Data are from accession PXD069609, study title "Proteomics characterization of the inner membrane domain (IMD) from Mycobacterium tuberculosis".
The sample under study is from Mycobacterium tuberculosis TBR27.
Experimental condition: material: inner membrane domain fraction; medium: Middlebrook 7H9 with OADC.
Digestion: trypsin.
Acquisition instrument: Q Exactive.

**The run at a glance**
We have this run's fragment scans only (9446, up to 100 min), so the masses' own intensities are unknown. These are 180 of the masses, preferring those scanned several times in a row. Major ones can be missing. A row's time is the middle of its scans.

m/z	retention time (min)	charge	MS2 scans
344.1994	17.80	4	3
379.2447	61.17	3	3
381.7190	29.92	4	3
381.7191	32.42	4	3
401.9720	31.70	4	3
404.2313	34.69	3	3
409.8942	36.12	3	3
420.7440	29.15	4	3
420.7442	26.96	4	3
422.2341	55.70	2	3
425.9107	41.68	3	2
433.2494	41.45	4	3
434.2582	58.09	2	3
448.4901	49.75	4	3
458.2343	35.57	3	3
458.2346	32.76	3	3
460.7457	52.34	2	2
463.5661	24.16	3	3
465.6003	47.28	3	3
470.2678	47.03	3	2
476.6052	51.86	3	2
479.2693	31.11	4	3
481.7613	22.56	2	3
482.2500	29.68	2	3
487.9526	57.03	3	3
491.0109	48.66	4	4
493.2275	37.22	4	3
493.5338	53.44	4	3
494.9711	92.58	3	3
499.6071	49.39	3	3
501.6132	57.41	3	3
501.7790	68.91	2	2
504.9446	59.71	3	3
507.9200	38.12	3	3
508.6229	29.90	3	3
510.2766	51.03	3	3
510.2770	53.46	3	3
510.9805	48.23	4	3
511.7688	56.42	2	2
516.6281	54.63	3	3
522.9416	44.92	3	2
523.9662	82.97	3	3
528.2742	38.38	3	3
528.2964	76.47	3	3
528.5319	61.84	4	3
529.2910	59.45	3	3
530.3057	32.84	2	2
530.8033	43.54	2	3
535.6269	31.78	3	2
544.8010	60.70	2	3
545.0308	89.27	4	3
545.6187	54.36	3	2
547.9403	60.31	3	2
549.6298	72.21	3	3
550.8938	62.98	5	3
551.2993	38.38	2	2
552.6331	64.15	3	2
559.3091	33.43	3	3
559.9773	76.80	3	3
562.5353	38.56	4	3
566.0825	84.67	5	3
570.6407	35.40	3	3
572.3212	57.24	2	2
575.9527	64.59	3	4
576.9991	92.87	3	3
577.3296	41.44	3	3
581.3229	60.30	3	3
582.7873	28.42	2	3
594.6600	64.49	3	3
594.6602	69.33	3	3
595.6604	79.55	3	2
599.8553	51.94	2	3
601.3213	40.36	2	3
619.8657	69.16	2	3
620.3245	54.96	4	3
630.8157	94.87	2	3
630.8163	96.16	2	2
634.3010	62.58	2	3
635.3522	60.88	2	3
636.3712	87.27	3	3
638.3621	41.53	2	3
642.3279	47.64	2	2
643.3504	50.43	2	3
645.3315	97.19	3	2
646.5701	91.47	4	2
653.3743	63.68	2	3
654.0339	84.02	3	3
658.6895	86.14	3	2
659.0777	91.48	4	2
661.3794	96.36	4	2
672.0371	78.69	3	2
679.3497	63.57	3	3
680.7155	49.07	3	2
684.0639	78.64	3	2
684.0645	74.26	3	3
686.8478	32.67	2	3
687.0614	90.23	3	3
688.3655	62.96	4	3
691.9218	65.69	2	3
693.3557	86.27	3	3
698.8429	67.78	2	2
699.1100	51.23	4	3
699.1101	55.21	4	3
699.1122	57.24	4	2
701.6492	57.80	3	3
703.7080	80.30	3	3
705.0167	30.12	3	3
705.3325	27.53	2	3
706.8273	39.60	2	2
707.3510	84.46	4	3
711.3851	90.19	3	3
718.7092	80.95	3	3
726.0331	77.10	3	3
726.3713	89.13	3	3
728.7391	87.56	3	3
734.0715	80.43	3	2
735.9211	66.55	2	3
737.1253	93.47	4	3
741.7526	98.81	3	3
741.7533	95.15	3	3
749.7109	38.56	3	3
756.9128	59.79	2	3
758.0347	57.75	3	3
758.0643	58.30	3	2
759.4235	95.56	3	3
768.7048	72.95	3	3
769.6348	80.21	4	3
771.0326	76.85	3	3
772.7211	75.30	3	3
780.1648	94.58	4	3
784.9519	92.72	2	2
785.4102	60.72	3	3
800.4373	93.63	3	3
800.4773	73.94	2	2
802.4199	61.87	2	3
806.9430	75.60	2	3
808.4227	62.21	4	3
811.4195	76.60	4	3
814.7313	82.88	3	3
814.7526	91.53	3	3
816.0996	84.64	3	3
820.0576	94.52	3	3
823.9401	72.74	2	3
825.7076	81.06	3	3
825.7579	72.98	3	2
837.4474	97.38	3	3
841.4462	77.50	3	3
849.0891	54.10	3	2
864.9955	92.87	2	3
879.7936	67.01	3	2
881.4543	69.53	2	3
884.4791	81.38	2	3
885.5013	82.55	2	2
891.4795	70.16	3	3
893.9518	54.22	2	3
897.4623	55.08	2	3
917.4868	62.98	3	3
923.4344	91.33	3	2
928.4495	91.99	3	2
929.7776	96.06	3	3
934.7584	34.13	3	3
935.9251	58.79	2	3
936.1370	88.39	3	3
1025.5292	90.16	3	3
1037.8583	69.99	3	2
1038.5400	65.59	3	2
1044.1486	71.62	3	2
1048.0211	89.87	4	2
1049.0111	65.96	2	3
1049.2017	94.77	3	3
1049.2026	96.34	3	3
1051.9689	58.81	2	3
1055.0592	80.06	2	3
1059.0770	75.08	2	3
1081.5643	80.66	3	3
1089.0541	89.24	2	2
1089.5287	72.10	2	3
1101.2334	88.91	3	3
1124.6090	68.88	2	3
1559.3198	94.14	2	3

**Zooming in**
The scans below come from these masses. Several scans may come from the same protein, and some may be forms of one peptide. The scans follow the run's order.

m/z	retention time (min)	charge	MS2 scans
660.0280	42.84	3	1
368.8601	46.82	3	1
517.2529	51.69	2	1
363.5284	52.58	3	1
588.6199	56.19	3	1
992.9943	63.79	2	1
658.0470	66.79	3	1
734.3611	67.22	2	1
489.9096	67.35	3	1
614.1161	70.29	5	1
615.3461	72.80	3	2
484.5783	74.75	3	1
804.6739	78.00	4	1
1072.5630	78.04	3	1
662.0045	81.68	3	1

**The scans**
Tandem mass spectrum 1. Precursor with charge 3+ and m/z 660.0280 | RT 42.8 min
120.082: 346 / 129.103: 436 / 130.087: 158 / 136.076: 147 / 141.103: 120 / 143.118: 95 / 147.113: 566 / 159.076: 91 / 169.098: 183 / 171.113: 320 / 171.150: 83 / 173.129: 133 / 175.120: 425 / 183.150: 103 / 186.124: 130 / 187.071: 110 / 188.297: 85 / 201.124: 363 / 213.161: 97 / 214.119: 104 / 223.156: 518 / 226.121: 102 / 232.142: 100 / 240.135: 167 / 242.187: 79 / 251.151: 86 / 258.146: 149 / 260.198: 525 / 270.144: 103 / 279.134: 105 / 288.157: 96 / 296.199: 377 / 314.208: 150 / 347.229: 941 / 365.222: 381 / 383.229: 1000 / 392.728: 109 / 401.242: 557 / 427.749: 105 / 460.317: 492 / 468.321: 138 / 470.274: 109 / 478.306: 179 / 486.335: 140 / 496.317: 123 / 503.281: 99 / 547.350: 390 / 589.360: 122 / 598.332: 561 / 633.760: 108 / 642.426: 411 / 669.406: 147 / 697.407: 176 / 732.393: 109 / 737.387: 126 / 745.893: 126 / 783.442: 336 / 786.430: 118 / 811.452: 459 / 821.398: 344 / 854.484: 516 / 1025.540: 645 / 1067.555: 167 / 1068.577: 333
Fragment annotation:
- y(1), 147.113
- y(5), 589.360
- y(7), 783.442
- y(8), 854.484
- y(8)++, 427.749
- y(10), 1068.577
- b(4), 470.274
- b(5), 598.332
- b(6), 697.407
- b(7), 811.452
- b(9), 1025.540
- b(14)++, 745.893
- y(1)-H2O, 129.103
- y(1)-NH3, 130.087
- y(2)-H2O, 258.146
- y(3)-H2O++, 186.124
- y(7)-H2O++, 383.229
- b(2)-NH3++, 120.082
- b(14)-NH3++, 737.387
- b(15)-H2O++, 786.430
- a(6), 669.406
- int TVI-H2O, 296.199
- int TVI, 314.208
First choice: VRDVQVNVDVAGHTVIEK (prob. 0.99)

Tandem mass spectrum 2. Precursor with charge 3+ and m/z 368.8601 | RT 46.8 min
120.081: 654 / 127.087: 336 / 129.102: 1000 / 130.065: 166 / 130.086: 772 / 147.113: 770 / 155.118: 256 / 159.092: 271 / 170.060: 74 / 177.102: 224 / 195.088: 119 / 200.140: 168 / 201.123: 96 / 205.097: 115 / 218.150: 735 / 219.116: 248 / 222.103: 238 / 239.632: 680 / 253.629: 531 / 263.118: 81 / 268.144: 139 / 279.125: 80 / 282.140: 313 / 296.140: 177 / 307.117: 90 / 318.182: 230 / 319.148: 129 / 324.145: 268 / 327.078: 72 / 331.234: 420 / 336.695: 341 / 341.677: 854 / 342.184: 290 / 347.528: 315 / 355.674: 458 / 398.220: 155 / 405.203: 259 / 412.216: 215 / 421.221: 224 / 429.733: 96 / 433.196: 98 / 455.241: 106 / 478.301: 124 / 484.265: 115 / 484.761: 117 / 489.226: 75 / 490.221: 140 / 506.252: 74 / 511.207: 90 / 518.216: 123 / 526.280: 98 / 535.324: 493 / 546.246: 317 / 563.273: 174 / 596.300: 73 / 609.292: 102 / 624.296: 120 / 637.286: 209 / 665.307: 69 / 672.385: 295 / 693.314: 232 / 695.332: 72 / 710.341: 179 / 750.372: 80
Fragment annotation:
- y(1), 147.113
- y(2), 218.150
- y(3), 331.234
- y(4), 478.301
- y(5), 535.324
- y(6), 672.385
- y(6)++, 336.695
- y(7)++, 429.733
- y(1)-H2O, 129.102
- y(1)-NH3, 130.086
- y(2)-H2O, 200.140
- y(2)-NH3, 201.123
- y(7)-NH3++, 421.221
- b(4)-CH4SO, 506.252
- b(5)-CH4SO, 563.273
- b(6)-CH4SO, 710.341
- a(2), 219.116
- prec-CH4SO+++, 347.528
- int GFL, 318.182
- int HGFL, 455.241
- Imm-F, 120.081
- Imm-W, 159.092
First choice: M[Oxidation]VWHGFLAK (prob. 0.99)

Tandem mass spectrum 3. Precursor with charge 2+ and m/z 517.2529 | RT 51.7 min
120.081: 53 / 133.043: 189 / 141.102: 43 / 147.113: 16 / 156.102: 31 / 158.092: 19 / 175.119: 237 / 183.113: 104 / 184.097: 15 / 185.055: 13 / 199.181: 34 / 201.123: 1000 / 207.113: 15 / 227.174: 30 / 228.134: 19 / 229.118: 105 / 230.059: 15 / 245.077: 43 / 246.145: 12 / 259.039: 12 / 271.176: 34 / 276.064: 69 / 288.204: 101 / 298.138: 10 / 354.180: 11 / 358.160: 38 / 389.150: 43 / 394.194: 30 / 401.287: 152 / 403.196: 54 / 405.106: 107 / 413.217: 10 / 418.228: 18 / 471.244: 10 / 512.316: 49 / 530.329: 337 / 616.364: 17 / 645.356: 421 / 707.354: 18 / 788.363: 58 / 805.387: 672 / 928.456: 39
Fragment annotation:
- y(1), 175.119
- y(2), 288.204
- y(3), 401.287
- y(4), 530.329
- y(5), 645.356
- y(6), 805.387
- y(6)++, 403.196
- b(2), 229.118
- b(3), 389.150
- y(1)-NH3, 158.092
- y(2)-NH3, 271.176
- y(4)-H2O, 512.316
- y(6)-NH3, 788.363
- y(6)-H2O++, 394.194
- a(2), 201.123
- int LI-CO, 199.181
- int LI, 227.174
- int DE, 245.077
- int C[Carbamidomethyl]D, 276.064
- int DEL, 358.160
- int C[Carbamidomethyl]DE, 405.106
- int DELI, 471.244
- Imm-C(cam), 133.043
First choice: DLC[Carbamidomethyl]DELIR (prob. 0.99)

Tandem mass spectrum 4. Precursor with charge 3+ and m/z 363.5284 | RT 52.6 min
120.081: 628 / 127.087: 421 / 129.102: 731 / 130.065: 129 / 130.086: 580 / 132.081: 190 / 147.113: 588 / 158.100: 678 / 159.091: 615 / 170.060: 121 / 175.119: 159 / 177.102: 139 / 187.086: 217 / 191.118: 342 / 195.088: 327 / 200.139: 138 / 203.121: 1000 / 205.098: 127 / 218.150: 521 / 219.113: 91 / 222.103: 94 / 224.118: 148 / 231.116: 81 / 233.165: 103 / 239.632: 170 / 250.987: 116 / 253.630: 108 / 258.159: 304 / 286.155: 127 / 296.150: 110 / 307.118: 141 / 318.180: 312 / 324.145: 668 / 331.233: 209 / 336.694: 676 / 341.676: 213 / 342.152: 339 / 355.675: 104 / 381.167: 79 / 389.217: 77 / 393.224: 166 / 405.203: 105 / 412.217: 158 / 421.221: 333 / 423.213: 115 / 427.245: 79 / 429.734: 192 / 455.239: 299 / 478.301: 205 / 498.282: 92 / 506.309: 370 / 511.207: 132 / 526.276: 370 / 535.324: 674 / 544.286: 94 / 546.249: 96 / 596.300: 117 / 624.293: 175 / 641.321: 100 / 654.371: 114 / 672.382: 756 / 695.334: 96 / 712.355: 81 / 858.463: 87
Against scan 2, the neutral mass is about 16.00 Da lighter. Recurring here: scan 2's y(1), y(2), y(3), y(4), y(5), y(6), y(6)++ and y(7)++.
Fragment annotation:
- y(1), 147.113
- y(2), 218.150
- y(3), 331.233
- y(4), 478.301
- y(5), 535.324
- y(6), 672.382
- y(6)++, 336.694
- y(7), 858.463
- y(7)++, 429.734
- b(2), 231.116
- y(1)-H2O, 129.102
- y(1)-NH3, 130.086
- y(2)-H2O, 200.139
- y(7)-NH3++, 421.221
- a(2), 203.121
- int GF-CO, 177.102
- int HG, 195.088
- int GF, 205.098
- int VW-CO, 258.159
- int VW, 286.155
- int WH-CO, 296.150
- int GFL, 318.180
- int WH, 324.145
- int HGF, 342.152
- int WHG, 381.167
- int GFLA, 389.217
- int VWH, 423.213
- int HGFL, 455.239
- Imm-F, 120.081
- Imm-W, 159.091
First choice: MVWHGFLAK (prob. 0.99)

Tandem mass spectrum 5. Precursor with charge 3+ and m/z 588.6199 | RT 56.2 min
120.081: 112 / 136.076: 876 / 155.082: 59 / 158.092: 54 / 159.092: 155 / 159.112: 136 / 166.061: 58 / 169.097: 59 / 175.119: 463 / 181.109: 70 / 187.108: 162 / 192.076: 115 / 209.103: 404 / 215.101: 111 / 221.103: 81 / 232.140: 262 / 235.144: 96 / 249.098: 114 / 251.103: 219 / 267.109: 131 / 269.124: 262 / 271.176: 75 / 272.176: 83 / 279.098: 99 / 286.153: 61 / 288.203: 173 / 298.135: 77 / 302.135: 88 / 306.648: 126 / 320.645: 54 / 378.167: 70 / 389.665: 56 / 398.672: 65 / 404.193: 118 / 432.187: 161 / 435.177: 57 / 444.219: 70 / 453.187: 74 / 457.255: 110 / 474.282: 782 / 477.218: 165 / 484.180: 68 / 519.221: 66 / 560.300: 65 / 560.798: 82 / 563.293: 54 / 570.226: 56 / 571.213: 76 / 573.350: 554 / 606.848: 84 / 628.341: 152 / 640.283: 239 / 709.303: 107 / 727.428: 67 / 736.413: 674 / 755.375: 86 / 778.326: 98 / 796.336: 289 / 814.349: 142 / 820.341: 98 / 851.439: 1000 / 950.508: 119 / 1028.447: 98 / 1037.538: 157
Fragment annotation:
- y(1), 175.119
- y(2), 288.203
- y(3), 474.282
- y(4), 573.350
- y(5), 736.413
- y(6), 851.439
- y(7), 950.508
- y(8), 1037.538
- b(2), 209.103
- b(5), 477.218
- b(6), 640.283
- b(6)++, 320.645
- b(8), 814.349
- b(10), 1028.447
- y(1)-NH3, 158.092
- y(2)-NH3, 271.176
- y(3)-NH3, 457.255
- b(7)-H2O, 709.303
- b(8)-H2O, 796.336
- b(8)-H2O++, 398.672
- a(2), 181.109
- int PG, 155.082
- int SV-CO, 159.112
- int SV-H2O, 169.097
- int SV, 187.108
- int VD, 215.101
- int YS, 251.103
- int PGN, 269.124
- int DY, 279.098
- int VW, 286.153
- int SVD, 302.135
- int VDY, 378.167
- int PGNY, 432.187
- int PGNYS, 519.221
- Imm-Y, 136.076
- Imm-W, 159.092
First choice: AHPGNYSSVDYVWLR (prob. 0.99)

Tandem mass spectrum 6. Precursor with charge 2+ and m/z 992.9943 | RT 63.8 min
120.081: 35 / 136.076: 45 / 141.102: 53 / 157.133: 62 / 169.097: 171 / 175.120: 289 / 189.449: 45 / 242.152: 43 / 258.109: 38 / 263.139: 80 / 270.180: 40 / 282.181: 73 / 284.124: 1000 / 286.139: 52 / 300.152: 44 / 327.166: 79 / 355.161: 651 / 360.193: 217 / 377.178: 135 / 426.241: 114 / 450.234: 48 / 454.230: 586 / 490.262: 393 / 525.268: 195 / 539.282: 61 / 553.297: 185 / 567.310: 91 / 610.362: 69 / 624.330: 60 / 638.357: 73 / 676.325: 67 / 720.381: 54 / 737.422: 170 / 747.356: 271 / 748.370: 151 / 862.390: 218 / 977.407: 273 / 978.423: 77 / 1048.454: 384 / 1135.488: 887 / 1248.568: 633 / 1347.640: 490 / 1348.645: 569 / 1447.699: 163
Fragment annotation:
- y(1), 175.120
- y(3), 377.178
- y(4), 490.262
- y(6), 676.325
- y(7), 747.356
- y(8), 862.390
- y(10), 1048.454
- y(11), 1135.488
- y(12), 1248.568
- y(13), 1347.640
- b(3), 282.181
- b(6), 539.282
- b(7), 638.357
- b(8), 737.422
- b(5)-H2O, 450.234
- a(2), 157.133
- a(7), 610.362
- int PA-CO, 141.102
- int PA, 169.097
- int ADA, 258.109
- int AVV, 270.180
- int PAD, 284.124
- int DAV, 286.139
- int ADL, 300.152
- int PADA, 355.161
- int PADAV, 454.230
- int PADAVV, 553.297
- y(7) isotope, 748.370
- y(13) isotope, 1348.645
First choice: ALPADAVVLSADDAADLSDR (prob. 0.99)

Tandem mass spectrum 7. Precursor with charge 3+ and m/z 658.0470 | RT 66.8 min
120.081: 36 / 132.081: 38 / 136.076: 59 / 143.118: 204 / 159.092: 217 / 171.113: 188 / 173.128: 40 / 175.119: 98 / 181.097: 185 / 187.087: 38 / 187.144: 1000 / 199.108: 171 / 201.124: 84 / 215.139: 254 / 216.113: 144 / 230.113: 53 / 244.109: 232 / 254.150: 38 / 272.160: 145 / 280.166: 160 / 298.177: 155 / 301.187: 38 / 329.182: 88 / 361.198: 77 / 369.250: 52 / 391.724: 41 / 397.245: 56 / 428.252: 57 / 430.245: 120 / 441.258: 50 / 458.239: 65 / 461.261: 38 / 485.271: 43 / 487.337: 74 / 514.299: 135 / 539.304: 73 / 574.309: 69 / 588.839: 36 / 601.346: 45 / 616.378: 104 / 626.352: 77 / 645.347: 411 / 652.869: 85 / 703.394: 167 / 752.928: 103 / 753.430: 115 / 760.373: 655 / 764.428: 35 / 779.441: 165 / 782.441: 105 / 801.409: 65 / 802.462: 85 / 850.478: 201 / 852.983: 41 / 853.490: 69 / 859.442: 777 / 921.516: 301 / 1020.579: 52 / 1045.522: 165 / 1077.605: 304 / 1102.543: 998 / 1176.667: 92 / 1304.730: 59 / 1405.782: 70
Fragment annotation:
- y(4), 487.337
- y(5), 616.378
- y(6), 779.441
- y(7), 850.478
- y(8), 921.516
- y(8)++, 461.261
- y(9), 1020.579
- y(10), 1077.605
- y(10)++, 539.304
- y(11), 1176.667
- y(11)++, 588.839
- y(13), 1304.730
- y(13)++, 652.869
- y(14), 1405.782
- y(14)++, 703.394
- y(15)++, 752.928
- y(16)++, 802.462
- y(17)++, 852.983
- y(18)+++, 601.346
- b(2), 171.113
- a(2), 143.118
- int TGA, 230.113
- int VPT-H2O, 280.166
- int VPT, 298.177
- int VTGA, 329.182
- int VPTV, 397.245
- Imm-Y, 136.076
- y(15)++ isotope, 753.430
- y(17)++ isotope, 853.490
First choice: AVPTVVTGAVGVAAYEALRK (prob. 0.99)
Looks chimeric with: TLGWVDANVWR (2+, m/z 658.84): y(1) 175.119, b(2) 215.139, b(3) 272.160, y(2) 361.198, b(4) 458.239, y(4) 574.309, y(5) 645.347, y(6) 760.373, y(7) 859.442, y(8) 1045.522, y(9) 1102.543

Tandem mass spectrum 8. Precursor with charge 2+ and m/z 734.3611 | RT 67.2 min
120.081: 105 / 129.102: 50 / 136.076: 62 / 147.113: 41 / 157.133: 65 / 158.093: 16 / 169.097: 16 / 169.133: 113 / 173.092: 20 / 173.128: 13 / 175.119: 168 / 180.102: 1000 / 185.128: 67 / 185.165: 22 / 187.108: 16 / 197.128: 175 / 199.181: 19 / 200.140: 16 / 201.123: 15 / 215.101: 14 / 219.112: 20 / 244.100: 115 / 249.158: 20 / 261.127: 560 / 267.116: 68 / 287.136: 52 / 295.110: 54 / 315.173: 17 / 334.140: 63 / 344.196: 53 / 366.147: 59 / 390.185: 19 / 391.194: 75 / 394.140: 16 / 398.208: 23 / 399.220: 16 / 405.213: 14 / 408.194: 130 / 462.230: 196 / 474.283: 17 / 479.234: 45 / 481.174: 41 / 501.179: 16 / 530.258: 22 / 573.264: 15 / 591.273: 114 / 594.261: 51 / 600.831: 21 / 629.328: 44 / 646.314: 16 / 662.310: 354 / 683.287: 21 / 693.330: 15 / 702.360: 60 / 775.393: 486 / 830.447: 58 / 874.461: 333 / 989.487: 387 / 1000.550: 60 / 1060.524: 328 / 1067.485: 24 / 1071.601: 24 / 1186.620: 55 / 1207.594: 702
Fragment annotation:
- y(1), 175.119
- y(3), 391.194
- y(4), 462.230
- y(5), 591.273
- y(6), 662.310
- y(7), 775.393
- y(8), 874.461
- y(9), 989.487
- y(10), 1060.524
- y(11), 1207.594
- b(2), 261.127
- b(3), 408.194
- b(4), 479.234
- b(5), 594.261
- b(6), 693.330
- y(1)-NH3, 158.093
- y(2)-NH3, 287.136
- y(5)-H2O, 573.264
- b(2)-CH4SO, 197.128
- b(3)-CH4SO, 344.196
- b(3)-H2O, 390.185
- b(5)-CH4SO, 530.258
- b(6)-CH4SO, 629.328
- prec-CH4SO++, 702.360
- int LA-CO, 157.133
- int LA, 185.128
- int DV-CO, 187.108
- int DV, 215.101
- int FA, 219.112
- int M[Oxidation]F-CO, 267.116
- int M[Oxidation]F, 295.110
- int FAD, 334.140
- int M[Oxidation]FA, 366.147
- int ADVL, 399.220
- int M[Oxidation]FAD, 481.174
- Imm-F, 120.081
First choice: LM[Oxidation]FADVLAEASER (prob. 0.99)

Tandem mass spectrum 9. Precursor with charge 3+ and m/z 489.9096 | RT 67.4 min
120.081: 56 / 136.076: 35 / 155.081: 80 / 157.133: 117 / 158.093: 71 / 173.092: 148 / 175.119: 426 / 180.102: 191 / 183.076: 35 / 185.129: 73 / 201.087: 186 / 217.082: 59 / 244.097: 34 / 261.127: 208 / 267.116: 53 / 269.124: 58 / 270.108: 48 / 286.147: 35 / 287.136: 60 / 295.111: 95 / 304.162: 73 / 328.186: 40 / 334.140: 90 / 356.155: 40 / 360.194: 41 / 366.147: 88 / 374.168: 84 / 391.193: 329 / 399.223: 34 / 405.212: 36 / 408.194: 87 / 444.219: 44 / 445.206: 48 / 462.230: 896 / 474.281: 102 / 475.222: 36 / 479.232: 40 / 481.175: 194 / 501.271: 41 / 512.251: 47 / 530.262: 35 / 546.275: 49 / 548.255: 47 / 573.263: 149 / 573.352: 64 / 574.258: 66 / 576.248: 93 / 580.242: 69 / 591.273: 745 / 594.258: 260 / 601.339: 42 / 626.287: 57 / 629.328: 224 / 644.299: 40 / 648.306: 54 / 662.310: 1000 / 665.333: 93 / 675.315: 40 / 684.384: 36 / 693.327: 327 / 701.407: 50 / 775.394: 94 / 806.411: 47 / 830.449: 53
Same neutral mass as scan 8, at another charge and at about the same time. Recurring here: scan 8's b(5), b(6), y(1), y(3), y(4), y(5), y(6) and y(7).
Fragment annotation:
- y(1), 175.119
- y(2), 304.162
- y(3), 391.193
- y(4), 462.230
- y(5), 591.273
- y(6), 662.310
- y(7), 775.394
- b(2), 261.127
- b(3), 408.194
- b(4), 479.232
- b(5), 594.258
- b(6), 693.327
- b(7), 806.411
- y(1)-NH3, 158.093
- y(2)-H2O, 286.147
- y(2)-NH3, 287.136
- y(3)-NH3, 374.168
- y(4)-H2O, 444.219
- y(4)-NH3, 445.206
- y(5)-H2O, 573.263
- y(6)-H2O, 644.299
- b(5)-CH4SO, 530.262
- b(5)-H2O, 576.248
- b(6)-CH4SO, 629.328
- b(6)-H2O, 675.315
- a(6), 665.333
- int LA-CO, 157.133
- int AE-CO, 173.092
- int AE-H2O, 183.076
- int LA, 185.129
- int AE, 201.087
- int SE, 217.082
- int M[Oxidation]F-CO, 267.116
- int M[Oxidation]F, 295.111
- int DVL, 328.186
- int FAD, 334.140
- int M[Oxidation]FA, 366.147
- int ADVL, 399.223
- int M[Oxidation]FAD, 481.175
- Imm-F, 120.081
- y(5)-H2O isotope, 574.258
First choice: LM[Oxidation]FADVLAEASER (prob. 0.99)

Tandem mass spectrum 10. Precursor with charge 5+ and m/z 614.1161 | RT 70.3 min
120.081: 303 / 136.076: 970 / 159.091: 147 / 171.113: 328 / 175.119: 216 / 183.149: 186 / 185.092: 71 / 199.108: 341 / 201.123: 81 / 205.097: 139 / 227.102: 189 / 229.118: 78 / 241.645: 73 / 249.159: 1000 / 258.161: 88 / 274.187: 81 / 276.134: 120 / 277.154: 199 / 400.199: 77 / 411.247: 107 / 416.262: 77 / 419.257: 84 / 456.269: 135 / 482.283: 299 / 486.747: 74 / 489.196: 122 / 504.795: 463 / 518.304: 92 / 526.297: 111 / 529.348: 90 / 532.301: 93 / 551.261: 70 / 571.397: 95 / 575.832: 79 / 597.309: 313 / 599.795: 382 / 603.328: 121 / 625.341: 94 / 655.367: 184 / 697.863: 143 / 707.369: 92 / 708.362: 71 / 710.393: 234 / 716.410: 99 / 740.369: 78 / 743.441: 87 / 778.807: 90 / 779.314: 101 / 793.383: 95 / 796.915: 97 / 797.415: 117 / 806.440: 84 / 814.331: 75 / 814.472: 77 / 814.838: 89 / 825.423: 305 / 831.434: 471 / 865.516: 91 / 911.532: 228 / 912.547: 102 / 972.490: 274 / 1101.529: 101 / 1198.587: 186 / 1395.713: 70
Fragment annotation:
- y(1), 175.119
- y(2), 274.187
- y(3), 411.247
- y(4), 482.283
- y(4)++, 241.645
- y(5), 597.309
- y(6), 710.393
- y(7), 825.423
- y(8), 972.490
- y(8)++, 486.747
- y(9), 1101.529
- y(10), 1198.587
- y(10)++, 599.795
- y(10)+++, 400.199
- y(24)++, 1395.713
- b(2), 277.154
- a(2), 249.159
- int LG, 171.113
- int PT, 199.108
- int VE-CO, 201.123
- int PE, 227.102
- int VE, 229.118
- int DPEF, 489.196
- int PLGLH, 518.304
- int PIWVE, 625.341
- int PLGLHH, 655.367
- int PIWVED, 740.369
- Imm-F, 120.081
- Imm-Y, 136.076
- Imm-W, 159.091
First choice: YLPTPLGLHHPIWVEDPEFDLDAHVR (prob. 0.90)
Looks chimeric with: RIDFALDPPAGDIGLLR (3+, m/z 613.68): y(5) 571.397, b(5) 603.328, b(6) 716.410, y(7) 743.441, y(8) 814.472, b(7) 831.434, y(9) 911.532

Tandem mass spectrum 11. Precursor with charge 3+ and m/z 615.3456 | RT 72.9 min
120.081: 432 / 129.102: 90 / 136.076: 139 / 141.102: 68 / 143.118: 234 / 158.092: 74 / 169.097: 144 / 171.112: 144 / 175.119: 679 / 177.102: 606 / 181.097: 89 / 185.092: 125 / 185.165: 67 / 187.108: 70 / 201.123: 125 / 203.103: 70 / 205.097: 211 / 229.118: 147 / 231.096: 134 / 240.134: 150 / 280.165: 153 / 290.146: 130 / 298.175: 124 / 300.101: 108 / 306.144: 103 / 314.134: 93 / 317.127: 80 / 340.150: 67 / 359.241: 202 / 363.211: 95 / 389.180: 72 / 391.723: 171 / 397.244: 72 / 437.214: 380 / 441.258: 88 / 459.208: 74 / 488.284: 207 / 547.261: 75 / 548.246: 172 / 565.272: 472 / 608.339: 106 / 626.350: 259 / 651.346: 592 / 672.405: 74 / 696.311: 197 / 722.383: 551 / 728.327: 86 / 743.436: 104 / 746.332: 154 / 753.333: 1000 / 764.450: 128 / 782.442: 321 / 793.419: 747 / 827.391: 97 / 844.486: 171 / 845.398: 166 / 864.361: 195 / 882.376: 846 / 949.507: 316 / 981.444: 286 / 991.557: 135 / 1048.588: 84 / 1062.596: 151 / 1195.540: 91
Relative to scan 7, this peptide measures about 128.10 Da lighter. Shared peaks include scan 7's b(2). Shifted by that mass: that scan's y(4) to 359.241 (y(3) here), y(5) to 488.284 (y(4) here), y(6) to 651.346 (y(5) here), y(7) to 722.383 (y(6) here), y(8) to 793.419 (y(7) here).
Fragment annotation:
- y(1), 175.119
- y(3), 359.241
- y(4), 488.284
- y(5), 651.346
- y(6), 722.383
- y(7), 793.419
- y(9), 949.507
- y(10), 1048.588
- b(2), 171.112
- y(1)-NH3, 158.092
- a(2), 143.118
- int VPT-H2O, 280.165
- int VPT, 298.175
- int AAY, 306.144
- int VPTV, 397.244
- Imm-Y, 136.076
First choice: AVPTVVTGAVGVAAYEALR (prob. 0.99)

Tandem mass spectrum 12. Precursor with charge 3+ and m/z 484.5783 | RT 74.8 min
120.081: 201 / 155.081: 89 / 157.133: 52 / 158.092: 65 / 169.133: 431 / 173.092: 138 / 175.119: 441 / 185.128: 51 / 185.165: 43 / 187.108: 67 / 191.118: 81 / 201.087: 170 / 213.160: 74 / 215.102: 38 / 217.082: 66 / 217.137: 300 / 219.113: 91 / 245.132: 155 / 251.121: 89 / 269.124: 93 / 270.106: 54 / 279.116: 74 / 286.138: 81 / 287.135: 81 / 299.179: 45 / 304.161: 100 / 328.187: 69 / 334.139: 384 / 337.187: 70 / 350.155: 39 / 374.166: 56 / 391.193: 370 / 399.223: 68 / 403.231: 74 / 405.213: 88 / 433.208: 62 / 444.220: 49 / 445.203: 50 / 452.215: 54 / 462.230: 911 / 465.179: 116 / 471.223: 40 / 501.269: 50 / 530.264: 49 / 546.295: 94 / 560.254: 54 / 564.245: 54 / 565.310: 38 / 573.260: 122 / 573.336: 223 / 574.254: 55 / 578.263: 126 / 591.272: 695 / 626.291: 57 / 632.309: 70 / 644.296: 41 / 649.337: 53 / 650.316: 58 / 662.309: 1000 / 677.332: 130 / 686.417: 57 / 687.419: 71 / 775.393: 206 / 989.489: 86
Relative to scan 9, the neutral mass is about 15.99 Da lighter. Recurring here: that scan's y(1), y(2), y(3), y(4), y(5), y(6) and y(7). Shifted by that mass: that scan's b(2) to 245.132, b(5) to 578.263, b(6) to 677.332.
Fragment annotation:
- y(1), 175.119
- y(2), 304.161
- y(3), 391.193
- y(4), 462.230
- y(5), 591.272
- y(6), 662.309
- y(7), 775.393
- y(9), 989.489
- b(2), 245.132
- b(5), 578.263
- b(6), 677.332
- y(1)-NH3, 158.092
- y(2)-NH3, 287.135
- y(3)-NH3, 374.166
- y(4)-H2O, 444.220
- y(4)-NH3, 445.203
- y(5)-H2O, 573.260
- y(6)-H2O, 644.296
- b(5)-H2O, 560.254
- a(2), 217.137
- a(6), 649.337
- int LA-CO, 157.133
- int AE-CO, 173.092
- int LA, 185.128
- int VL-CO, 185.165
- int DV-CO, 187.108
- int FA-CO, 191.118
- int AE, 201.087
- int VL, 213.160
- int DV, 215.102
- int SE, 217.082
- int FA, 219.113
- int MF-CO, 251.121
- int MF, 279.116
- int ADV, 286.138
- int DVL, 328.187
- int FAD, 334.139
- int MFA, 350.155
- int ADVL, 399.223
- int FADV, 433.208
- int MFAD, 465.179
- Imm-F, 120.081
- y(5)-H2O isotope, 574.254
First choice: LMFADVLAEASER (prob. 0.99)
Looks chimeric with: DPTPPAALLGLVER (3+, m/z 483.61): y(3) 403.231, y(5) 573.336, b(7) 650.316, y(6) 686.417

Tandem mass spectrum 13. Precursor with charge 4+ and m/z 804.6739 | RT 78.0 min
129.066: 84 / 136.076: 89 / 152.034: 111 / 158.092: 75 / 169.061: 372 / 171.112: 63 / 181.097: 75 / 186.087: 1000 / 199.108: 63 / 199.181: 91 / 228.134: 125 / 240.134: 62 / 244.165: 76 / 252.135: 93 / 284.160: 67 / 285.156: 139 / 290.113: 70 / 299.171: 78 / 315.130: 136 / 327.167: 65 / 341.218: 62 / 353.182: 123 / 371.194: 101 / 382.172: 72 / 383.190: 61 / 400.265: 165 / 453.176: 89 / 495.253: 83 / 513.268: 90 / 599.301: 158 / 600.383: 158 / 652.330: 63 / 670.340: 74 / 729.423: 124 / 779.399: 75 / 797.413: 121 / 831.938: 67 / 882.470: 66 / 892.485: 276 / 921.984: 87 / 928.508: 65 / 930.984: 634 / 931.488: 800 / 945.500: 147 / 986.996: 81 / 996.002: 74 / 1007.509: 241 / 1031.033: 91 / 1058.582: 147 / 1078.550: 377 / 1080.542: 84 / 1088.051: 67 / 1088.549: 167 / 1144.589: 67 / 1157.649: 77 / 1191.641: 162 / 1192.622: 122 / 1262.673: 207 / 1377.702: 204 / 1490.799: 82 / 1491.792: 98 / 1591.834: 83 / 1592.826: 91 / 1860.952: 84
Fragment annotation:
- y(2), 244.165
- y(3), 400.265
- y(5), 600.383
- y(6), 729.423
- y(7), 892.485
- y(8), 1007.509
- y(9), 1078.550
- y(10), 1191.641
- y(11), 1262.673
- y(12), 1377.702
- y(13), 1490.799
- y(14), 1591.834
- y(15)++, 831.938
- y(16)++, 882.470
- y(17), 1860.952
- y(17)++, 930.984
- y(19)++, 1031.033
- y(20)++, 1088.051
- y(21)++, 1144.589
- b(2), 186.087
- b(3), 285.156
- b(10), 928.508
- y(8)-H2O++, 495.253
- y(17)-H2O++, 921.984
- y(18)-NH3++, 986.996
- y(22)-NH3++, 1192.622
- b(2)-NH3, 169.061
- b(9)-H2O, 797.413
- a(2), 158.092
- int PT-CO, 171.112
- int PT-H2O, 181.097
- int PT, 199.108
- int QV, 228.134
- int INA, 299.171
- int NAE, 315.130
- int LIN, 341.218
- int PTAT, 371.194
- int PTATLD, 599.301
- Imm-Y, 136.076
- y(17)++ isotope, 931.488
- y(20)++ isotope, 1088.549
- y(13) isotope, 1491.792
- y(14) isotope, 1592.826
First choice: GQVSAASTILINAEPTATLDALADYETVRPK (prob. 0.99)

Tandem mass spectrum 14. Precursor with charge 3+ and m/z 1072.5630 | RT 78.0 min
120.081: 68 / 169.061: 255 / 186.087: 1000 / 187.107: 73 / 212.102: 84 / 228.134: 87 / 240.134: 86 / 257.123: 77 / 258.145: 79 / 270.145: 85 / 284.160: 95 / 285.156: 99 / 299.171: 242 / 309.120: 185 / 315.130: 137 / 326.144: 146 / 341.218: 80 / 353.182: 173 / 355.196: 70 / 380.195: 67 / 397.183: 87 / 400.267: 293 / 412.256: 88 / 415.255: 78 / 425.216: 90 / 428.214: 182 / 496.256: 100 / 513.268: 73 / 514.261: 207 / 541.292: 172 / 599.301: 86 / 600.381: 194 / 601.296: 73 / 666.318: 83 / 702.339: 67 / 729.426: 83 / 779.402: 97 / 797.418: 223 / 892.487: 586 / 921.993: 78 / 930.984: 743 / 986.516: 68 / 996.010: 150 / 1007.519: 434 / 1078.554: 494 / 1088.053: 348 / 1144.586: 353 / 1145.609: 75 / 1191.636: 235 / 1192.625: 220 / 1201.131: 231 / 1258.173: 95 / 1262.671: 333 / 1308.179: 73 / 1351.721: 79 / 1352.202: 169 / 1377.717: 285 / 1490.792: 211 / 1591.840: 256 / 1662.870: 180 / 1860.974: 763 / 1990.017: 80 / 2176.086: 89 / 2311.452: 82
The same neutral mass as scan 13, at another charge and at about the same time. Recurring here: that scan's y(11), y(12), y(13), y(14), y(17), y(17)++, y(20)++ and y(21)++.
Fragment annotation:
- y(3), 400.267
- y(5), 600.381
- y(6), 729.426
- y(7), 892.487
- y(8), 1007.519
- y(9), 1078.554
- y(10), 1191.636
- y(11), 1262.671
- y(12), 1377.717
- y(13), 1490.792
- y(14), 1591.840
- y(15), 1662.870
- y(17), 1860.974
- y(17)++, 930.984
- y(18), 1990.017
- y(20)++, 1088.053
- y(21)++, 1144.586
- y(22)++, 1201.131
- y(25)++, 1351.721
- b(2), 186.087
- b(3), 285.156
- b(6), 514.261
- b(7), 601.296
- b(8), 702.339
- y(17)-H2O++, 921.993
- y(18)-H2O++, 986.516
- y(22)-NH3++, 1192.625
- b(2)-NH3, 169.061
- b(5)-H2O, 425.216
- b(6)-H2O, 496.256
- b(9)-H2O, 797.418
- int VS, 187.107
- int QV, 228.134
- int VSA-H2O, 240.134
- int VSA, 258.145
- int PTA, 270.145
- int INA, 299.171
- int NAE, 315.130
- int LIN, 341.218
- int LINA, 412.256
- int STIL, 415.255
- int INAE, 428.214
- int PTATLD, 599.301
- y(25)++ isotope, 1352.202
First choice: GQVSAASTILINAEPTATLDALADYETVRPK (prob. 0.99)

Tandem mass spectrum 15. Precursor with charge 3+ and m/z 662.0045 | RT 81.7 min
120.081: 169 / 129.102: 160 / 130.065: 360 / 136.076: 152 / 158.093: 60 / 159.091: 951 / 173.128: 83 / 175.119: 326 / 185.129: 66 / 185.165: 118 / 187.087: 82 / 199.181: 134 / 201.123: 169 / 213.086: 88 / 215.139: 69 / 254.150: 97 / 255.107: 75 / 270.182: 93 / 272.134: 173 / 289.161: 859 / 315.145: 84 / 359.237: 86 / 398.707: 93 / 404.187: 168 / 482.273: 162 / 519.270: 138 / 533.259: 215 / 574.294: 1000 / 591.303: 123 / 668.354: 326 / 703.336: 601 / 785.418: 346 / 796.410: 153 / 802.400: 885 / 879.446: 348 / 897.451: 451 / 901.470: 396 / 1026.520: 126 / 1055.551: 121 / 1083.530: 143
Fragment annotation:
- y(1), 175.119
- y(3), 289.161
- y(4), 404.187
- y(6), 574.294
- y(7), 703.336
- y(8), 802.400
- y(9), 901.470
- b(2), 272.134
- b(4), 482.273
- b(5), 668.354
- b(6), 796.410
- b(6)++, 398.707
- b(7), 897.451
- b(8), 1083.530
- y(1)-NH3, 158.093
- b(2)-NH3, 255.107
- b(7)-H2O, 879.446
- b(8)-H2O++, 533.259
- a(8), 1055.551
- int WQ, 315.145
- Imm-W, 159.091
First choice: DRPLWQTWVVEGLDGGR (prob. 0.99)

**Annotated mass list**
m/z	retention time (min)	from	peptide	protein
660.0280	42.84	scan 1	VRDVQVNVDVAGHTVIEK	KanY protein (A0A045J8E2)
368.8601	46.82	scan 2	M[Oxidation]VWHGFLAK	Rv0968
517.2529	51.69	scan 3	DLC[Carbamidomethyl]DELIR	Uncharacterized protein (A0A2I7W8E2)
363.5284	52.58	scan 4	MVWHGFLAK	Rv0968
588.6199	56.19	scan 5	AHPGNYSSVDYVWLR	Rv3087
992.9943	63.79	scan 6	ALPADAVVLSADDAADLSDR	Uncharacterized protein (A0A2I7W8E2)
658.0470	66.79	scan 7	AVPTVVTGAVGVAAYEALRK	Rv0968
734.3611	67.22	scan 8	LM[Oxidation]FADVLAEASER	Rv0968
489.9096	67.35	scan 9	LM[Oxidation]FADVLAEASER	Rv0968
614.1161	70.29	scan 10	YLPTPLGLHHPIWVEDPEFDLDAHVR	Rv3087
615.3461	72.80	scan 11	AVPTVVTGAVGVAAYEALR	Rv0968
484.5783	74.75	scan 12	LMFADVLAEASER	Rv0968
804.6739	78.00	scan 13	GQVSAASTILINAEPTATLDALADYETVRPK	KanY protein (A0A045J8E2)
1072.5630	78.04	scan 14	GQVSAASTILINAEPTATLDALADYETVRPK	KanY protein (A0A045J8E2)
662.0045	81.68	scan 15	DRPLWQTWVVEGLDGGR	Rv3087

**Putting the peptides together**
- Scans 1, 13 and 14: 2 peptides of KanY protein (A4S10_03888, A0A045J8E2). These scans cover residues 2-32 and 65-82 of its 147 residues.
- Scans 2, 4, 7, 8, 9, 11 and 12: 4 peptides of Uncharacterized protein Rv0968 (Rv0968, P9WKL9). These scans cover residues 1-29 and 67-79 of its 98 residues.
- Scans 3 and 6: 2 peptides of Uncharacterized protein (CAB90_02291, A0A2I7W8E2). These scans cover residues 51-70 and 96-103 of its 116 residues.
- Scans 5, 10 and 15: 3 peptides of Putative diacyglycerol O-acyltransferase Rv3087 (Rv3087, P9WKB1). These scans cover residues 61-86, 114-130 and 306-320 of its 472 residues.